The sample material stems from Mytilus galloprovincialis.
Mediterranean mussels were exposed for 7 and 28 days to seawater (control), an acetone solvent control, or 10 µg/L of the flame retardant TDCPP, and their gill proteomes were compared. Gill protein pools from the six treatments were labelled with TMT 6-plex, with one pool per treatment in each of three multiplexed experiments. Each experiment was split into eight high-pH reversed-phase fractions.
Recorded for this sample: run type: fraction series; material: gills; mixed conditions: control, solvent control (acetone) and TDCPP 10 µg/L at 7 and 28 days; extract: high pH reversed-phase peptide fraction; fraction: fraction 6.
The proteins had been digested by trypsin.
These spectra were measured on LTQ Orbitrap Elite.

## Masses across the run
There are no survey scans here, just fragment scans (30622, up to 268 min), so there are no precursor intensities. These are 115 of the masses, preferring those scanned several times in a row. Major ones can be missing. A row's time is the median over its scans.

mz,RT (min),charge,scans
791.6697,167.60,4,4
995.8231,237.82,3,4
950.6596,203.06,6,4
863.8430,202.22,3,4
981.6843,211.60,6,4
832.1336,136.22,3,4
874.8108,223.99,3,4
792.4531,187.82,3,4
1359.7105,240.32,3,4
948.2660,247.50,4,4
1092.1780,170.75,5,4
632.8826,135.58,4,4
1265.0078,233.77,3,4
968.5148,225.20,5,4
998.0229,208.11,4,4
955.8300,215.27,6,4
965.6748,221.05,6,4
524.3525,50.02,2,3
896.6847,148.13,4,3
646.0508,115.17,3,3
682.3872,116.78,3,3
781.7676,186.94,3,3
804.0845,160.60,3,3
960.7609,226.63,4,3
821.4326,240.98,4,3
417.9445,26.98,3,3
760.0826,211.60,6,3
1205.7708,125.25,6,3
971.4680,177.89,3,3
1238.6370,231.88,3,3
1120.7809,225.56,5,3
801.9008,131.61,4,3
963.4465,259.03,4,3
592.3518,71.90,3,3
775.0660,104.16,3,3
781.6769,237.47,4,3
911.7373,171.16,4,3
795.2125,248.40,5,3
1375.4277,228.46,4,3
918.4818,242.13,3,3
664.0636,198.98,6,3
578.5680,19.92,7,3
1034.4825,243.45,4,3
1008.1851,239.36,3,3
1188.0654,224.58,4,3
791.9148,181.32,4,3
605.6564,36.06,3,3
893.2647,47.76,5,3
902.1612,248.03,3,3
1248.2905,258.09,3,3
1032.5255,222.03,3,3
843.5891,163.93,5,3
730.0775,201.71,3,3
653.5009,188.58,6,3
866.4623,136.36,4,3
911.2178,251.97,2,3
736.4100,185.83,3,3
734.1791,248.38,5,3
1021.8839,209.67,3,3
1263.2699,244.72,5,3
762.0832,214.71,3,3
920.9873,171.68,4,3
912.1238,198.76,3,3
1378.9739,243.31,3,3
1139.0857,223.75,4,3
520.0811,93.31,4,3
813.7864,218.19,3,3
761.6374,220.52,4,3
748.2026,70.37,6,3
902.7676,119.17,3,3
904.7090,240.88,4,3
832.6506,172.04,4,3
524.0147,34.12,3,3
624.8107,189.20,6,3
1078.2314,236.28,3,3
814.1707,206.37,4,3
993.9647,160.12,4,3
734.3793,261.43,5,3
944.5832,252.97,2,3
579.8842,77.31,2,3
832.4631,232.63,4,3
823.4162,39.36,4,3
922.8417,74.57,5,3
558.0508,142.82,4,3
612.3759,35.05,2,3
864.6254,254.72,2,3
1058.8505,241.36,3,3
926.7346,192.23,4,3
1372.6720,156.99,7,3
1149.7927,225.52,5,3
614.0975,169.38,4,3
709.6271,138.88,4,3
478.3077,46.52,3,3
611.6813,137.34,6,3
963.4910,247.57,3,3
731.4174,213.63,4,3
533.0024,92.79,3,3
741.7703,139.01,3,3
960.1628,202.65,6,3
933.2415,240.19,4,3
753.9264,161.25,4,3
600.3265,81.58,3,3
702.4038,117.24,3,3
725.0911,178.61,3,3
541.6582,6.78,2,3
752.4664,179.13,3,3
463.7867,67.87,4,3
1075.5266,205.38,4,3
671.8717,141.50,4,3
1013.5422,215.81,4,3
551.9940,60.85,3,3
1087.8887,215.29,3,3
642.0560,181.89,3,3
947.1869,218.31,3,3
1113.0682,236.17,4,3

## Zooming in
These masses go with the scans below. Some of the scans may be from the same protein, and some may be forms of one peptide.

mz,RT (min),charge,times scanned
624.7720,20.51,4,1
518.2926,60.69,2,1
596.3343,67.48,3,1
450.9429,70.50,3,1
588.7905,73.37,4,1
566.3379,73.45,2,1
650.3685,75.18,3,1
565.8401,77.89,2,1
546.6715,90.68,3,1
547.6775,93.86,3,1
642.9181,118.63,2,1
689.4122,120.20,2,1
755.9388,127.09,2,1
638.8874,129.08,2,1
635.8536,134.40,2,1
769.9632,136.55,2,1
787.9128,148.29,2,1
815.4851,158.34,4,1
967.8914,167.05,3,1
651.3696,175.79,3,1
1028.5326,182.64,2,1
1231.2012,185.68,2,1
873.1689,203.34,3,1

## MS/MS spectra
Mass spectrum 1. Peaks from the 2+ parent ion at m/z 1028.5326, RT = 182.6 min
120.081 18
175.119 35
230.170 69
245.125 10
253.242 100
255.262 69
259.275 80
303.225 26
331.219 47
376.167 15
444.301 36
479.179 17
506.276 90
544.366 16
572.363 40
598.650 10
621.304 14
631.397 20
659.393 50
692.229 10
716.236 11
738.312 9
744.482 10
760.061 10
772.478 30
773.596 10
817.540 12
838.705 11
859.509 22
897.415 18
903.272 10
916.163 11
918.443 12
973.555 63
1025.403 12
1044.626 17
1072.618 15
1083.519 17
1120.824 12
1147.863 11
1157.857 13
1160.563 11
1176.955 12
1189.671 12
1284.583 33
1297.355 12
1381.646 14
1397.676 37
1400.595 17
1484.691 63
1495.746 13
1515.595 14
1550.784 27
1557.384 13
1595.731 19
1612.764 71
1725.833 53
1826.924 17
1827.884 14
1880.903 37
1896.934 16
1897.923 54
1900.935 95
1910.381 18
Peak assignments: 175.119 = y1, 506.276 = y4, 621.304 = y5, 897.415 = y7, 1083.519 = y9, 1284.583 = y11, 1397.676 = y12, 1612.764 = y14, 1725.833 = y15, 331.219 = b1, 444.301 = b2, 572.363 = b3, 659.393 = b4, 772.478 = b5, 859.509 = b6, 973.555 = b7, 1072.618 = b8, 1550.784 = b12, 245.125 = y2-NH3, 376.167 = y3-NH3, 1595.731 = y14-NH3, 303.225 = a1, 544.366 = a3, 631.397 = a4, 744.482 = a5, 1044.626 = a8, 479.179 = int. SFED, 120.081 = immonium F, 230.170 = cleaved tag
Proposed peptides: {"(tmt)-TLQSISNVSFEDLMSR": "confident"}

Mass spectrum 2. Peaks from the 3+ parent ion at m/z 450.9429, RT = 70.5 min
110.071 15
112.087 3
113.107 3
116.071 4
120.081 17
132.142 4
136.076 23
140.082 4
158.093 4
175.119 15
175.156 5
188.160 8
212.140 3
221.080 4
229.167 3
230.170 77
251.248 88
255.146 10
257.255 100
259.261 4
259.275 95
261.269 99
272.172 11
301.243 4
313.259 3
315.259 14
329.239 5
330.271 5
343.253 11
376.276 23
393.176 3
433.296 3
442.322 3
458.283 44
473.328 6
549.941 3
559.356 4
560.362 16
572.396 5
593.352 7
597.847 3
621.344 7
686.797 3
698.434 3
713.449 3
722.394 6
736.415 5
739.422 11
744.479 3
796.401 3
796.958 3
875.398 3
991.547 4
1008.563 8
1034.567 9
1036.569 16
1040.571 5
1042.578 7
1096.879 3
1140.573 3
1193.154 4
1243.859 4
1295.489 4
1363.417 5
Peak assignments: 175.119 = y1, 272.172 = y2, 1008.563 = y6, 343.253 = b1, 458.283 = b2, 621.344 = b3, 722.394 = b4, 158.093 = y1-NH3, 255.146 = y2-NH3, 713.449 = y4-NH3, 991.547 = y6-NH3, 315.259 = a1, 593.352 = a3, 112.087 = immonium R-NH3, 136.076 = immonium Y, 230.170 = cleaved tag
Proposed peptides: {"(tmt)-IDYTK(tmt)PR": "confident"}

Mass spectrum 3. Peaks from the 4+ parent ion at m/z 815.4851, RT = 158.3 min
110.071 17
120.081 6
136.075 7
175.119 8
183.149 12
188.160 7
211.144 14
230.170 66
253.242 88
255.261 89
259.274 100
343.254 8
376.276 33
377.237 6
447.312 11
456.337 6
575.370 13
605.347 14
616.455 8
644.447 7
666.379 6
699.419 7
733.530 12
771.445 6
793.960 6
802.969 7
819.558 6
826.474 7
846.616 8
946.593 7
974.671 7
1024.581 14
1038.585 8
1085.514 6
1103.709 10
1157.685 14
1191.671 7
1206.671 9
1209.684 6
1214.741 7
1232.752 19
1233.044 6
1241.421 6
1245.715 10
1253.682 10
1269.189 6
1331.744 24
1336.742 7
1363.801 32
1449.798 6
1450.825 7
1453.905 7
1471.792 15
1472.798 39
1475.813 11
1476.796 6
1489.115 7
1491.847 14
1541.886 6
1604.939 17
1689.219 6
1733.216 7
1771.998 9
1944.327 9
Peak assignments: 376.276 = y1, 733.530 = y2, 846.616 = y3, 974.671 = y4, 1103.709 = y5, 1232.752 = y6, 1363.801 = y7, 1491.847 = y8, 1604.939 = y9, 802.969 = y9^2, 644.447 = b2, 1157.685 = b7, 1331.744 = b9, 666.379 = b9^2, 1541.886 = b11, 771.445 = b11^2, 1214.741 = y6-H2O, 793.960 = y9-H2O^2, 616.455 = a2, 230.170 = cleaved tag
Proposed peptides: {"(tmt)-GK(tmt)PSSIESSPIILQMEEQIK(tmt)K(tmt)": "confident"}

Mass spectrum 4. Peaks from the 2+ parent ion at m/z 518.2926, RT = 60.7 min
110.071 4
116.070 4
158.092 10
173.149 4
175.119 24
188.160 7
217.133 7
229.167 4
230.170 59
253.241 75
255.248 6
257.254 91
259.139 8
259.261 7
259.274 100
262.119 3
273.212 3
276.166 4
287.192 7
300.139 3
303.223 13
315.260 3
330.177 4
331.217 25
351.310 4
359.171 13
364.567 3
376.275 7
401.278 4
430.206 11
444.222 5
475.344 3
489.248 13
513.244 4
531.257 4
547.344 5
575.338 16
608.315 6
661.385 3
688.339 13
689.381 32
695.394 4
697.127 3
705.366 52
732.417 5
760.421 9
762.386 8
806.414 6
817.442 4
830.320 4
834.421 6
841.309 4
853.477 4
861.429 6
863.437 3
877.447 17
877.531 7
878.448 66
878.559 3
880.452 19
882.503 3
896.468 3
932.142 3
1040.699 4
Peak assignments: 175.119 = y1, 276.166 = y2, 608.315 = y5, 705.366 = y6, 331.217 = b1, 575.338 = b3, 689.381 = b4, 760.421 = b5, 158.092 = y1-NH3, 259.139 = y2-NH3, 330.177 = y3-NH3, 444.222 = y4-NH3, 688.339 = y6-NH3, 303.223 = a1, 547.344 = a3, 661.385 = a4, 359.171 = int. PFN, 430.206 = int. PFNA, 531.257 = int. PFNAT, 230.170 = cleaved tag
Proposed peptides: {"(tmt)-TPFNATR": "confident"}

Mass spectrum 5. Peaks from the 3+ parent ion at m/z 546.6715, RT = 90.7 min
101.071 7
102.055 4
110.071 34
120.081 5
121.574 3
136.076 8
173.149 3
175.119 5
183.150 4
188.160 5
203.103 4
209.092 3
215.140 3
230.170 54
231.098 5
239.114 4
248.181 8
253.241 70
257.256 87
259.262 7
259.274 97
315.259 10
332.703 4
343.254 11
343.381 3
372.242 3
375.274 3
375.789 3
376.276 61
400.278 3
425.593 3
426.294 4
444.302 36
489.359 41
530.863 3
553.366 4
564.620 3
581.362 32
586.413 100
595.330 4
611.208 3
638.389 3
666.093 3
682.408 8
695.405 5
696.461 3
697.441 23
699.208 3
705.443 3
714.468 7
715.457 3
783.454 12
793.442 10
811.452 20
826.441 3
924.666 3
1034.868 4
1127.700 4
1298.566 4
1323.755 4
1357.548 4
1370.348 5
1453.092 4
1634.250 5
Peak assignments: 376.276 = y1, 489.359 = y2, 586.413 = y3, 714.468 = y4, 343.254 = b1, 444.302 = b2, 581.362 = b3, 682.408 = b4, 811.452 = b5, 696.461 = y4-H2O, 697.441 = y4-NH3, 426.294 = b2-H2O, 332.703 = b4-H2O^2, 793.442 = b5-H2O, 315.259 = a1, 553.366 = a3, 783.454 = a5, 203.103 = int. TE-CO, 231.098 = int. TE, 239.114 = int. TH, 101.071 = immonium Q, 102.055 = immonium E, 110.071 = immonium H, 230.170 = cleaved tag
Proposed peptides: {"(tmt)-ITHTEIQPLK(tmt)": "confident"}

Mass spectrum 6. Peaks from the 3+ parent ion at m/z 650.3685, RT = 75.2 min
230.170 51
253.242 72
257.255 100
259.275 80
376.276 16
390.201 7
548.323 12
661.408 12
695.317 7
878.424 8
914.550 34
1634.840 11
Peak assignments: 376.276 = y1, 548.323 = y3, 661.408 = y4, 914.550 = y7, 390.201 = b1, 230.170 = cleaved tag
Proposed peptides: {"(tmt)-C(cam)QC(cam)K(tmt)PGVIGDK(tmt)": "confident"}

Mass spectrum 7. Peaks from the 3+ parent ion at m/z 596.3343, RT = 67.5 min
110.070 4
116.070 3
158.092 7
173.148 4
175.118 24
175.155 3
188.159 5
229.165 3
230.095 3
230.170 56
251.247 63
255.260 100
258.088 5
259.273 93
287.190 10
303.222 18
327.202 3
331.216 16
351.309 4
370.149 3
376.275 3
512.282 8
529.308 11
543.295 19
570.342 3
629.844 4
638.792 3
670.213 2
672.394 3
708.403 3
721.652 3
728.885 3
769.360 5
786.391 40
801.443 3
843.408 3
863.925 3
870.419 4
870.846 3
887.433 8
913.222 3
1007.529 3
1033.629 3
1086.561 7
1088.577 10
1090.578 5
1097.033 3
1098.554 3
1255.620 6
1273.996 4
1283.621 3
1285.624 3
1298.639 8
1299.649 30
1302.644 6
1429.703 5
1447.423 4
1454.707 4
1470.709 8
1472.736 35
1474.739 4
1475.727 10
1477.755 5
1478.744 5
Peak assignments: 175.118 = y1, 529.308 = y5, 786.391 = y7, 887.433 = y8, 728.885 = y11^2, 331.216 = b1, 543.295 = b3, 629.844 = b7^2, 158.092 = y1-NH3, 512.282 = y5-NH3, 769.360 = y7-NH3, 870.419 = y8-NH3, 303.222 = a1, 570.342 = int. PDK(tmt), 230.170 = cleaved tag
Proposed peptides: {"(tmt)-TPDK(tmt)TPC(cam)PSGLR": "confident"}

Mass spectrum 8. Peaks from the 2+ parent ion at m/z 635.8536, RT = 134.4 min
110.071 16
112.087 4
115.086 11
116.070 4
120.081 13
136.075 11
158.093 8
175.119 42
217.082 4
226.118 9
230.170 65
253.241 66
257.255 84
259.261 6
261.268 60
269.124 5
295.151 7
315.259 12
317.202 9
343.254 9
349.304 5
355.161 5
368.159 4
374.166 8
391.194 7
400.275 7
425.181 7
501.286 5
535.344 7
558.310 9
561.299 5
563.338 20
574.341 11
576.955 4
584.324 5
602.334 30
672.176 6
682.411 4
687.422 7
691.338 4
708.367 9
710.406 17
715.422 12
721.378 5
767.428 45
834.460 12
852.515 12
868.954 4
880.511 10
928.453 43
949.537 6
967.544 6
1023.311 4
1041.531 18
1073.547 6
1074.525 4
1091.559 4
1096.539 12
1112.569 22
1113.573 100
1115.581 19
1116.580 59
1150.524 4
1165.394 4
Peak assignments: 175.119 = y1, 391.194 = y3, 561.299 = y5, 708.367 = y6, 928.453 = y8, 343.254 = b1, 400.275 = b2, 563.338 = b3, 710.406 = b4, 767.428 = b5, 880.511 = b6, 967.544 = b7, 158.093 = y1-NH3, 374.166 = y3-NH3, 691.338 = y6-NH3, 949.537 = b7-H2O, 315.259 = a1, 535.344 = a3, 682.411 = a4, 852.515 = a6, 368.159 = int. GYF, 425.181 = int. GYFG, 112.087 = immonium R-NH3, 120.081 = immonium F, 136.075 = immonium Y, 230.170 = cleaved tag
Proposed peptides: {"(tmt)-IGYFGLSER": "confident"}
Looks chimeric with: (tmt)-SPSTLPQELYVFHR (3+, m/z 635.01): 501.286 = b3, 558.310 = y4, 602.334 = b4, 715.422 = b5, 721.378 = y5, 834.460 = y6, 1091.559 = y8

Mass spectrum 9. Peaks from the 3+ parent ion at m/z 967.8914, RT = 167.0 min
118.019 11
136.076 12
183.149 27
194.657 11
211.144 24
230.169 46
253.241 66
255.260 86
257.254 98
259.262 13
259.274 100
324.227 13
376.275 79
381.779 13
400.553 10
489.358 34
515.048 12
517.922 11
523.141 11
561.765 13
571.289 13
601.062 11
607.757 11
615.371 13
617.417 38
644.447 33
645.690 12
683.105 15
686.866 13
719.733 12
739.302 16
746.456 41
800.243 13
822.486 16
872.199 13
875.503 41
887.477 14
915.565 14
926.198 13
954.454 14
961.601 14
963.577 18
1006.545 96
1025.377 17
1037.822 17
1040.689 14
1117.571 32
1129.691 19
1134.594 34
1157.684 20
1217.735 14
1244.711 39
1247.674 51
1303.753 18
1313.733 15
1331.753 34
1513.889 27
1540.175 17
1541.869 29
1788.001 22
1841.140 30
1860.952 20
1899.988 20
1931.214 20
Relative to scan 3, the neutral mass is about 357.26 Da lighter. Shared peaks include scan 3's b2, b7, b9, b11 and y1. Moved by the same mass: that scan's y3 to 489.358 (y2 here), y4 to 617.417 (y3 here), y5 to 746.456 (y4 here), y6 to 875.503 (y5 here), y7 to 1006.545 (y6 here).
Peak assignments: 376.275 = y1, 489.358 = y2, 617.417 = y3, 746.456 = y4, 875.503 = y5, 1006.545 = y6, 1134.594 = y7, 1247.674 = y8, 644.447 = b2, 915.565 = b5, 1157.684 = b7, 1244.711 = b8, 1331.753 = b9, 1541.869 = b11, 1117.571 = y7-NH3, 1313.733 = b9-H2O, 1129.691 = a7, 1303.753 = a9, 1513.889 = a11, 324.227 = int. PII, 230.169 = cleaved tag
Proposed peptides: {"(tmt)-GK(tmt)PSSIESSPIILQMEEQIK(tmt)": "confident"}

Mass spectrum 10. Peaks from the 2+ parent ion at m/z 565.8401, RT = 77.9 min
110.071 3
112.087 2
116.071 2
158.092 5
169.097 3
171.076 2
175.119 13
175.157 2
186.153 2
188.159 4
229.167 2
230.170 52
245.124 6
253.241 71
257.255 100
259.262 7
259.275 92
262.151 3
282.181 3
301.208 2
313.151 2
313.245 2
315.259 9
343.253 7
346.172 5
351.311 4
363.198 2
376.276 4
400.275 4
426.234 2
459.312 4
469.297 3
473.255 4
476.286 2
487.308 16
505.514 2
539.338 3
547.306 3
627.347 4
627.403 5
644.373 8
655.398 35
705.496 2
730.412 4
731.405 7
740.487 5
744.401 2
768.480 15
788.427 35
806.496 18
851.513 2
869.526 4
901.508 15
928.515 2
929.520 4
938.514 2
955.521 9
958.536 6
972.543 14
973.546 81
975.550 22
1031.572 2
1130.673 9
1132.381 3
Peak assignments: 175.119 = y1, 262.151 = y2, 363.198 = y3, 476.286 = y4, 644.373 = y6, 731.405 = y7, 788.427 = y8, 343.253 = b1, 400.275 = b2, 487.308 = b3, 655.398 = b5, 768.480 = b6, 869.526 = b7, 158.092 = y1-NH3, 245.124 = y2-NH3, 346.172 = y3-NH3, 627.347 = y6-NH3, 469.297 = b3-H2O, 851.513 = b7-H2O, 315.259 = a1, 459.312 = a3, 627.403 = a5, 740.487 = a6, 1130.673 = prec, 282.181 = int. PAL, 313.151 = int. GSPA, 112.087 = immonium R-NH3, 230.170 = cleaved tag
Proposed peptides: {"(tmt)-IGSPALTSR": "confident"}

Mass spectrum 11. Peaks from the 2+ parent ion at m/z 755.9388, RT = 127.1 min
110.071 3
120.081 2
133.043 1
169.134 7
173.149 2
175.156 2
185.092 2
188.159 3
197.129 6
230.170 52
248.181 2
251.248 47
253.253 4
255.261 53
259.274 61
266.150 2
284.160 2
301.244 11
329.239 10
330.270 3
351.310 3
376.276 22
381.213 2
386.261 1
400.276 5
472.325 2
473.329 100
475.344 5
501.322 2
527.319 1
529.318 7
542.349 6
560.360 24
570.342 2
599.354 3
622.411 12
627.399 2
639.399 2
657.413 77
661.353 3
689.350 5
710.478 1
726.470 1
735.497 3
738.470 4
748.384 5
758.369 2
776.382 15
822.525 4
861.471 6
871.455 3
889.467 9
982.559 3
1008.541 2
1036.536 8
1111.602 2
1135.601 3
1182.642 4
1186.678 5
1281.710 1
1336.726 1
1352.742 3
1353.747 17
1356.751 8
Peak assignments: 376.276 = y1, 475.344 = y2, 622.411 = y3, 735.497 = y4, 822.525 = y5, 982.559 = y6, 1111.602 = y7, 1182.642 = y8, 329.239 = b1, 400.276 = b2, 529.318 = b3, 689.350 = b4, 776.382 = b5, 889.467 = b6, 1036.536 = b7, 1135.601 = b8, 758.369 = b5-H2O, 871.455 = b6-H2O, 301.244 = a1, 501.322 = a3, 661.353 = a4, 748.384 = a5, 861.471 = a6, 1008.541 = a7, 120.081 = immonium F, 133.043 = immonium C(cam), 230.170 = cleaved tag
Proposed peptides: {"(tmt)-VAEC(cam)SIFVK(tmt)": "confident"}

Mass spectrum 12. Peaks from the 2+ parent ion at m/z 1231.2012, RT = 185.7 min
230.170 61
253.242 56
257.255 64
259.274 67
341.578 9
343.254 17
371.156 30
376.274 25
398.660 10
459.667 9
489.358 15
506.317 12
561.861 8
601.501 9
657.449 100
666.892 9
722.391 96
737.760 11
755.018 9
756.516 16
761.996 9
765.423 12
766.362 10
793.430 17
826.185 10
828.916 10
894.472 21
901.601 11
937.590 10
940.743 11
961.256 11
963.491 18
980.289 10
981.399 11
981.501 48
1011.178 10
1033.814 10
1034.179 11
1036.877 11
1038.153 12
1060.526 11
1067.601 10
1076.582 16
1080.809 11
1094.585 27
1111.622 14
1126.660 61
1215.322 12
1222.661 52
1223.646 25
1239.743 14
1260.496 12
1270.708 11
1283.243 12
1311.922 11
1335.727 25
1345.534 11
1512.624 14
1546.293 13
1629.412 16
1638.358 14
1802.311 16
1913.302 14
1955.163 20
Peak assignments: 376.274 = y1, 489.358 = y2, 657.449 = y4, 756.516 = y5, 1126.660 = y9, 1239.743 = y10, 343.254 = b1, 506.317 = b2, 722.391 = b4, 793.430 = b5, 894.472 = b6, 981.501 = b7, 1094.585 = b8, 1222.661 = b9, 1335.727 = b10, 963.491 = b7-H2O, 1076.582 = b8-H2O, 371.156 = int. PGTD, 230.170 = cleaved tag
Proposed peptides: {"(tmt)-LYTDATSIQLPGTDVPALK(tmt)": "confident"}

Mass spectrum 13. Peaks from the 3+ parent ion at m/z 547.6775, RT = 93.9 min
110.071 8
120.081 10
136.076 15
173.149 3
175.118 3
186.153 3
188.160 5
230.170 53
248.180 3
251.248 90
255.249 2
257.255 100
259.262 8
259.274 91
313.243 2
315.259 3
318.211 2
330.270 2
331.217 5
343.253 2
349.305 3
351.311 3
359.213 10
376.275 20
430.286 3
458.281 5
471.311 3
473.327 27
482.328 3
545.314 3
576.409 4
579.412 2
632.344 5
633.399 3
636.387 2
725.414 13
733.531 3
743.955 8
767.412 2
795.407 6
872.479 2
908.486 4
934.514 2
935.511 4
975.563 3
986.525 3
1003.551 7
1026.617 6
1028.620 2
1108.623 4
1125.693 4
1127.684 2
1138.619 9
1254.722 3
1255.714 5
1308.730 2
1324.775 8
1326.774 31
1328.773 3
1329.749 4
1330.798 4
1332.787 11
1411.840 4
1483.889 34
Peak assignments: 376.275 = y1, 733.531 = y2, 359.213 = b1, 458.281 = b2, 545.314 = b3, 632.344 = b4, 795.407 = b5, 908.486 = b6, 633.399 = y7-NH3^2, 331.217 = a1, 430.286 = a2, 767.412 = a5, 136.076 = immonium Y, 230.170 = cleaved tag
Proposed peptides: {"(tmt)-EVSSYLK(tmt)K(tmt)": "fairly confident"}

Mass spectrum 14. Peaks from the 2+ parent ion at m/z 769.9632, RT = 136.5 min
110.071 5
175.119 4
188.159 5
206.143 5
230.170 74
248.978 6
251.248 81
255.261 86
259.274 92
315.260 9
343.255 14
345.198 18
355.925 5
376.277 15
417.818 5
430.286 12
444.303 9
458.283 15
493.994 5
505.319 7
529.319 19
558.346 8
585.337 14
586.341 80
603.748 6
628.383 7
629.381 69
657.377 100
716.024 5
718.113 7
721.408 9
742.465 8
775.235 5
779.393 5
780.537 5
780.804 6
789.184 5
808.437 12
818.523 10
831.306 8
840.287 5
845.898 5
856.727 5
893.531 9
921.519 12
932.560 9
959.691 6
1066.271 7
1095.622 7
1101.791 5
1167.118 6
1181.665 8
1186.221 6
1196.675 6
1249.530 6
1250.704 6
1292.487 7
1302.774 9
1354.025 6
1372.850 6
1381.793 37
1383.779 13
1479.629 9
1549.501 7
Peak assignments: 376.277 = y1, 818.523 = y5, 932.560 = y6, 1095.622 = y7, 1196.675 = y8, 343.255 = b1, 444.303 = b2, 721.408 = b4, 921.519 = b6, 315.260 = a1, 893.531 = a6, 230.170 = cleaved tag
Proposed peptides: {"(tmt)-ITYNLSEIK(tmt)": "fairly confident"}

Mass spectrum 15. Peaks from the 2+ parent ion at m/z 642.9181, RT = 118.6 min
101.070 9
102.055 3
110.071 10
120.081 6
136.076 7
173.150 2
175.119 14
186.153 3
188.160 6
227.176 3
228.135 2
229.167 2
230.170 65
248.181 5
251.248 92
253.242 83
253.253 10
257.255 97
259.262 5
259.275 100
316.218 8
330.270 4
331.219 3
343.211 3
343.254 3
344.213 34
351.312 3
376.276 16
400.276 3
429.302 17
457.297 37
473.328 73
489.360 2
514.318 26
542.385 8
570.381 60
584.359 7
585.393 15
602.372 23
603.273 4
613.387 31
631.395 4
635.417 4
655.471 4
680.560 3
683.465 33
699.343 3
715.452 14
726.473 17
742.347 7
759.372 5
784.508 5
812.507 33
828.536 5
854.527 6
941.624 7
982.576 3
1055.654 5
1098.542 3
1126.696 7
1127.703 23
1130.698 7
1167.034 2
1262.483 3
Peak assignments: 376.276 = y1, 473.328 = y2, 602.372 = y3, 715.452 = y4, 828.536 = y5, 941.624 = y6, 344.213 = b1, 457.297 = b2, 570.381 = b3, 683.465 = b4, 812.507 = b5, 584.359 = y3-H2O, 316.218 = a1, 429.302 = a2, 542.385 = a3, 655.471 = a4, 784.508 = a5, 102.055 = immonium E, 230.170 = cleaved tag
Proposed peptides: {"(tmt)-NLLIEPK(tmt)": "confident"}

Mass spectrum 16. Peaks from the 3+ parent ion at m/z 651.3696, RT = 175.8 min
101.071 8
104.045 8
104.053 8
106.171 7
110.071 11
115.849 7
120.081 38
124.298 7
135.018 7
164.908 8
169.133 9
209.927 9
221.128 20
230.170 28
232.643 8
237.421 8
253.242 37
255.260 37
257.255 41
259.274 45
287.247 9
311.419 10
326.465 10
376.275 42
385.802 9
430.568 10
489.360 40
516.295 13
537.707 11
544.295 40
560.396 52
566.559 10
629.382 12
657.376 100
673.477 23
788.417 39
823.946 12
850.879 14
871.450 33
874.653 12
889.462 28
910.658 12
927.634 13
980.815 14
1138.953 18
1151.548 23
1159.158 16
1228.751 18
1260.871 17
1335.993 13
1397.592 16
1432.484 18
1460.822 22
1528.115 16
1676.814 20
Peak assignments: 376.275 = y1, 489.360 = y2, 560.396 = y3, 673.477 = y4, 544.295 = b4, 657.376 = b5, 788.417 = b6, 889.462 = b7, 1151.548 = b9, 871.450 = b7-H2O, 516.295 = a4, 629.382 = a5, 101.071 = immonium Q, 104.053 = immonium M, 120.081 = immonium F, 230.170 = cleaved tag
Proposed peptides: {"(tmt)-AGGEIMTFDQLALK(tmt)": "confident"}

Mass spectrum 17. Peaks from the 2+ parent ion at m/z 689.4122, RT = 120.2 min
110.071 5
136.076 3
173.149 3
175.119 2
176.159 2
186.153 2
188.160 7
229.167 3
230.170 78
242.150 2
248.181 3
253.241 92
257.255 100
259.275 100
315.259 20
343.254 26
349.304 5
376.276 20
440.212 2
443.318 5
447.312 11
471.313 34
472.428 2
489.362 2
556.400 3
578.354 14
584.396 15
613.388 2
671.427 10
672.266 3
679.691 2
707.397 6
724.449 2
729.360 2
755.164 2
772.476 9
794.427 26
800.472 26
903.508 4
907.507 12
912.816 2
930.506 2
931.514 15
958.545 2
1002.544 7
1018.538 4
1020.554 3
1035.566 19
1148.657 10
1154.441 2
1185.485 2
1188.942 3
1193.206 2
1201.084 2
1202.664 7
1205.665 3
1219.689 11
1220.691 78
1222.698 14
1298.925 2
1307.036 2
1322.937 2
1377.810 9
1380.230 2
Peak assignments: 376.276 = y1, 447.312 = y2, 578.354 = y3, 707.397 = y4, 794.427 = y5, 907.507 = y6, 1035.566 = y7, 343.254 = b1, 471.313 = b2, 584.396 = b3, 671.427 = b4, 800.472 = b5, 931.514 = b6, 1002.544 = b7, 1018.538 = y7-NH3, 315.259 = a1, 443.318 = a2, 556.400 = a3, 772.476 = a5, 1377.810 = prec, 230.170 = cleaved tag
Proposed peptides: {"(tmt)-LQLSEMAK(tmt)": "confident"}

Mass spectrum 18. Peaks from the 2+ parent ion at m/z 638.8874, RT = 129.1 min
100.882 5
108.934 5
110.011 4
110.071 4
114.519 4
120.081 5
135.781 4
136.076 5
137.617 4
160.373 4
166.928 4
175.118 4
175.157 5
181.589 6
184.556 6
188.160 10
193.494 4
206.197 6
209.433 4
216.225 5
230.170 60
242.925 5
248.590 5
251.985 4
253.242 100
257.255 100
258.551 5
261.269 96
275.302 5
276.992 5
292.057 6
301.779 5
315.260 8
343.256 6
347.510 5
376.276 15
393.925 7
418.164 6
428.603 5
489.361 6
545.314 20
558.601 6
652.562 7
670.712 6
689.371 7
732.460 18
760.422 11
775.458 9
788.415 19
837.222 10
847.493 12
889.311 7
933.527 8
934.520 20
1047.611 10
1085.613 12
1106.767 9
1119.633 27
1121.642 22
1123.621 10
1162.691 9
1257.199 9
Peak assignments: 376.276 = y1, 489.361 = y2, 732.460 = y4, 847.493 = y5, 934.520 = y6, 343.256 = b1, 545.314 = b3, 788.415 = b5, 315.260 = a1, 760.422 = a5, 230.170 = cleaved tag
Proposed peptides: {"(tmt)-ISDGWIK(tmt)": "fairly confident"}

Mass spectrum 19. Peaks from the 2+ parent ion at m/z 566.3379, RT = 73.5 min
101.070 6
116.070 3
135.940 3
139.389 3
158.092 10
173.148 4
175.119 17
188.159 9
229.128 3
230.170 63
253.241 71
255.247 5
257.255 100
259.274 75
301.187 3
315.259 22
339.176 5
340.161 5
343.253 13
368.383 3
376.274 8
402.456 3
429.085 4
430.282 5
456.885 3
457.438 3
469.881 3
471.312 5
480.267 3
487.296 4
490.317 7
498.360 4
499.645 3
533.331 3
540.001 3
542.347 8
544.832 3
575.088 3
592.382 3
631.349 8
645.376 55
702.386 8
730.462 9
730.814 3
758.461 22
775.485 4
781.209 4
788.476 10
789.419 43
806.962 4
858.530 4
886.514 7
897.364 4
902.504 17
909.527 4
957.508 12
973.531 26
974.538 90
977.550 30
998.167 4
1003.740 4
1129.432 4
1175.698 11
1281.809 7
Peak assignments: 175.119 = y1, 487.296 = y4, 631.349 = y6, 702.386 = y7, 789.419 = y8, 343.253 = b1, 430.282 = b2, 645.376 = b5, 758.461 = b6, 886.514 = b7, 158.092 = y1-NH3, 229.128 = y2-NH3, 315.259 = a1, 730.462 = a6, 101.070 = immonium Q, 230.170 = cleaved tag
Proposed peptides: {"(tmt)-ISASGLQAR": "confident"}

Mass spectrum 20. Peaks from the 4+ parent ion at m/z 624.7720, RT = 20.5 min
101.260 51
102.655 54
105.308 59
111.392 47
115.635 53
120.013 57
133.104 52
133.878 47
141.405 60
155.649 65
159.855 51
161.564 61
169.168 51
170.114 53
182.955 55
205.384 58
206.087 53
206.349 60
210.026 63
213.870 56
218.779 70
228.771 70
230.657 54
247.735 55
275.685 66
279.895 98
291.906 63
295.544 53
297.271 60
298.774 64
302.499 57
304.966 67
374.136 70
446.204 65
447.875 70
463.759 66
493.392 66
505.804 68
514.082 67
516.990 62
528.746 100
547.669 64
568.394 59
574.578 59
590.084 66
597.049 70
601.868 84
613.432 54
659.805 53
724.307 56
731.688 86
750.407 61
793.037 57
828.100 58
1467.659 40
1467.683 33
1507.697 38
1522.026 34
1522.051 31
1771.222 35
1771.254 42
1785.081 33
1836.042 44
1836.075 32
Peak assignments: no ion series assigned
Proposed peptides: none found

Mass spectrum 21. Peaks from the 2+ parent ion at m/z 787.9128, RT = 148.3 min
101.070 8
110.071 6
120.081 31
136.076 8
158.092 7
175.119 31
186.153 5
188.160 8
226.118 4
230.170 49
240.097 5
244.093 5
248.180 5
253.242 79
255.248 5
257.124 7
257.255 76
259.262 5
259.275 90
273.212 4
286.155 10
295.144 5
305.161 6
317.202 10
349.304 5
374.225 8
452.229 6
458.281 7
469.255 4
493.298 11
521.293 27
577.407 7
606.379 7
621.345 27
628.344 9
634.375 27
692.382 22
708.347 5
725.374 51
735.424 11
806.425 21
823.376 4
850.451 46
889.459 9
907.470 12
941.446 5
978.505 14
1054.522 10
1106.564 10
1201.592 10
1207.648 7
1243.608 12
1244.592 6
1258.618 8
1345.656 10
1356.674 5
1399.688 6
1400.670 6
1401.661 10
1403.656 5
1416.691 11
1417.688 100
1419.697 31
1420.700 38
Peak assignments: 175.119 = y1, 469.255 = y3, 725.374 = y5, 941.446 = y7, 1054.522 = y8, 1201.592 = y9, 1258.618 = y10, 317.202 = b1, 374.225 = b2, 521.293 = b3, 634.375 = b4, 735.424 = b5, 850.451 = b6, 978.505 = b7, 1106.564 = b8, 158.092 = y1-NH3, 305.161 = y2-NH3, 452.229 = y3-NH3, 708.347 = y5-NH3, 823.376 = y6-NH3, 493.298 = a3, 606.379 = a4, 101.070 = immonium Q, 120.081 = immonium F, 230.170 = cleaved tag
Proposed peptides: {"(tmt)-SGFITDQQFFR": "confident"}

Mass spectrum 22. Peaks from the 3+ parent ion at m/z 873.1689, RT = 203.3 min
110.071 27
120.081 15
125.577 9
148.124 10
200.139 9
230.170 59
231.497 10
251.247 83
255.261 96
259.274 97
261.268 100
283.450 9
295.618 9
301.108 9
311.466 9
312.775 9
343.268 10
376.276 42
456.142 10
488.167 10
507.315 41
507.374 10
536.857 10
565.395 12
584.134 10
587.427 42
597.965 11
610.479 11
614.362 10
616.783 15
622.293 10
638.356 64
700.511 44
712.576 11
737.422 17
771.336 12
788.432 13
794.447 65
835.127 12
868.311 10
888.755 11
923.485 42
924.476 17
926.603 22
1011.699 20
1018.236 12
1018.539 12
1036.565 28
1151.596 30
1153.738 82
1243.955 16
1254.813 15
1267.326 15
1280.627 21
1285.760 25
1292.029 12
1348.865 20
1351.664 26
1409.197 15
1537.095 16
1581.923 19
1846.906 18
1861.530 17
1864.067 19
Peak assignments: 376.276 = y1, 507.315 = y2, 638.356 = y3, 737.422 = y4, 794.447 = y5, 923.485 = y6, 1036.565 = y7, 1151.596 = y8, 1280.627 = y9, 1351.664 = y10, 587.427 = b1, 700.511 = b2, 926.603 = b4, 1153.738 = b6, 1581.923 = b10, 1864.067 = b13-NH3, 230.170 = cleaved tag
Proposed peptides: {"(tmt)-K(tmt)LPELNIAEDLEGVMMK(tmt)": "confident"}

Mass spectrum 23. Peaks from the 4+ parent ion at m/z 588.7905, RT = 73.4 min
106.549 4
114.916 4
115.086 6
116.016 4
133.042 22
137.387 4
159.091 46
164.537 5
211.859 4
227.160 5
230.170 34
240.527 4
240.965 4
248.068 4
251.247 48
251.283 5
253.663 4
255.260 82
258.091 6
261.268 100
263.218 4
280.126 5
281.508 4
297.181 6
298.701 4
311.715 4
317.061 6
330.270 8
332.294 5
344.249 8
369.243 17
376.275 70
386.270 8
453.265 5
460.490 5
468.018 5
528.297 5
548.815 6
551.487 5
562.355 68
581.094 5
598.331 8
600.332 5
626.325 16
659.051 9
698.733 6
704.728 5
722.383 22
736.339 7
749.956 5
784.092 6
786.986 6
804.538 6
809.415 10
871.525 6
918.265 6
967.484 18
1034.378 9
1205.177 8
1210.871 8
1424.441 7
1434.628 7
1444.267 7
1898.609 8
Peak assignments: 376.275 = y1, 562.355 = y2, 722.383 = y3, 809.415 = y4, 967.484 = y6, 386.270 = b1, 626.325 = b3-NH3, 133.042 = immonium C(cam), 159.091 = immonium W, 230.170 = cleaved tag
Proposed peptides: {"(tmt)-RPC(cam)PAGMRDDGTSC(cam)WK(tmt)": "fairly confident"}

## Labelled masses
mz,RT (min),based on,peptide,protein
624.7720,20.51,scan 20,unknown,-
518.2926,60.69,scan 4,(tmt)-TPFNATR,protein-tyrosine-phosphatase (A0A8B6CWI5)
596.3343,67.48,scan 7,(tmt)-TPDK(tmt)TPC(cam)PSGLR,Uncharacterized protein (A0A8B6CMI3)
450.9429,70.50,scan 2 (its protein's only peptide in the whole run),(tmt)-IDYTK(tmt)PR,Transcription elongation factor SPT5 (A0A8B6DXZ5) (rests on one peptide)
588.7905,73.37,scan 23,(tmt)-RPC(cam)PAGMRDDGTSC(cam)WK(tmt),Uncharacterized protein (A0A8B6CMI3)
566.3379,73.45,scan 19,(tmt)-ISASGLQAR,protein-tyrosine-phosphatase (A0A8B6CWI5)
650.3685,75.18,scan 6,(tmt)-C(cam)QC(cam)K(tmt)PGVIGDK(tmt),"Laminin, gamma 1 (A0A8B6GPC6)"
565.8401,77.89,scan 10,(tmt)-IGSPALTSR,Glycine hydroxymethyltransferase (A0A8B6D9L9)
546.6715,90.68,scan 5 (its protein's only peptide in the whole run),(tmt)-ITHTEIQPLK(tmt),non-specific serine/threonine protein kinase (A0A8B6E3P0) (rests on one peptide)
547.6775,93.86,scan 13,(tmt)-EVSSYLK(tmt)K(tmt),EF1-alpha
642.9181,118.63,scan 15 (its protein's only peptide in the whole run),(tmt)-NLLIEPK(tmt),Glutathione S-transferase (A0A8B6ELX0) (rests on one peptide)
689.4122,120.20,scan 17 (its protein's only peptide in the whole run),(tmt)-LQLSEMAK(tmt),a variant or close relative of EF-hand domain-containing protein (A0A8B6GEP1) (rests on one peptide)
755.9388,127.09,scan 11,(tmt)-VAEC(cam)SIFVK(tmt),Speckle targeted PIP5K1A-regulated poly(A) polymerase (A0A8B6EVB3)
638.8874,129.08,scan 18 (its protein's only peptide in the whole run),(tmt)-ISDGWIK(tmt),Uncharacterized protein (A0A8B6EY31) (rests on one peptide)
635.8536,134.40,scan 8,(tmt)-IGYFGLSER,"Laminin, gamma 1 (A0A8B6GPC6)"
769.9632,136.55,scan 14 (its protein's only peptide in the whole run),(tmt)-ITYNLSEIK(tmt),Uncharacterized protein (A0A8B6EQI4) (rests on one peptide)
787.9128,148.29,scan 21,(tmt)-SGFITDQQFFR,Uncharacterized protein (A0A8B6EE40)
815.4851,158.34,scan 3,(tmt)-GK(tmt)PSSIESSPIILQMEEQIK(tmt)K(tmt),"Superoxide dismutase, Cu-Zn family (A0A8B6H5V4)"
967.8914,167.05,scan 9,(tmt)-GK(tmt)PSSIESSPIILQMEEQIK(tmt),"Superoxide dismutase, Cu-Zn family (A0A8B6H5V4)"
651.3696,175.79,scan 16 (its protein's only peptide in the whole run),(tmt)-AGGEIMTFDQLALK(tmt),Large subunit ribosomal protein L18e (A0A8B6FZD9) (rests on one peptide)
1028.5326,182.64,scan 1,(tmt)-TLQSISNVSFEDLMSR,Uncharacterized protein (A0A8B6EE40)
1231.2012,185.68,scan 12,(tmt)-LYTDATSIQLPGTDVPALK(tmt),"Laminin, gamma 1 (A0A8B6GPC6)"
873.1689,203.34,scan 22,(tmt)-K(tmt)LPELNIAEDLEGVMMK(tmt),Uncharacterized protein (A0A8B6EE40)

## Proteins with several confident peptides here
- Scans 1, 21 and 22: 3 peptides of Uncharacterized protein (MGAL_10B048345, A0A8B6EE40). These scans cover residues 231-241, 661-676 and 900-916 of its 1121 residues.
- Scans 3 and 9: 2 peptides of Superoxide dismutase, Cu-Zn family (MGAL_10B006249, A0A8B6H5V4). These scans cover residues 37-57 of its 423 residues.
- Scans 4 and 19: 2 peptides of protein-tyrosine-phosphatase (MGAL_10B073962, A0A8B6CWI5). These scans cover residues 127-142 of its 519 residues.
- Scans 6, 8 and 12: 3 peptides of Laminin, gamma 1 (MGAL_10B079776, A0A8B6GPC6). These scans cover residues 435-445, 501-509 and 1296-1314 of its 1643 residues.
- Scans 7 and 23: 2 peptides of Uncharacterized protein (MGAL_10B088874, A0A8B6CMI3). These scans cover residues 41-56 and 95-106 of its 149 residues.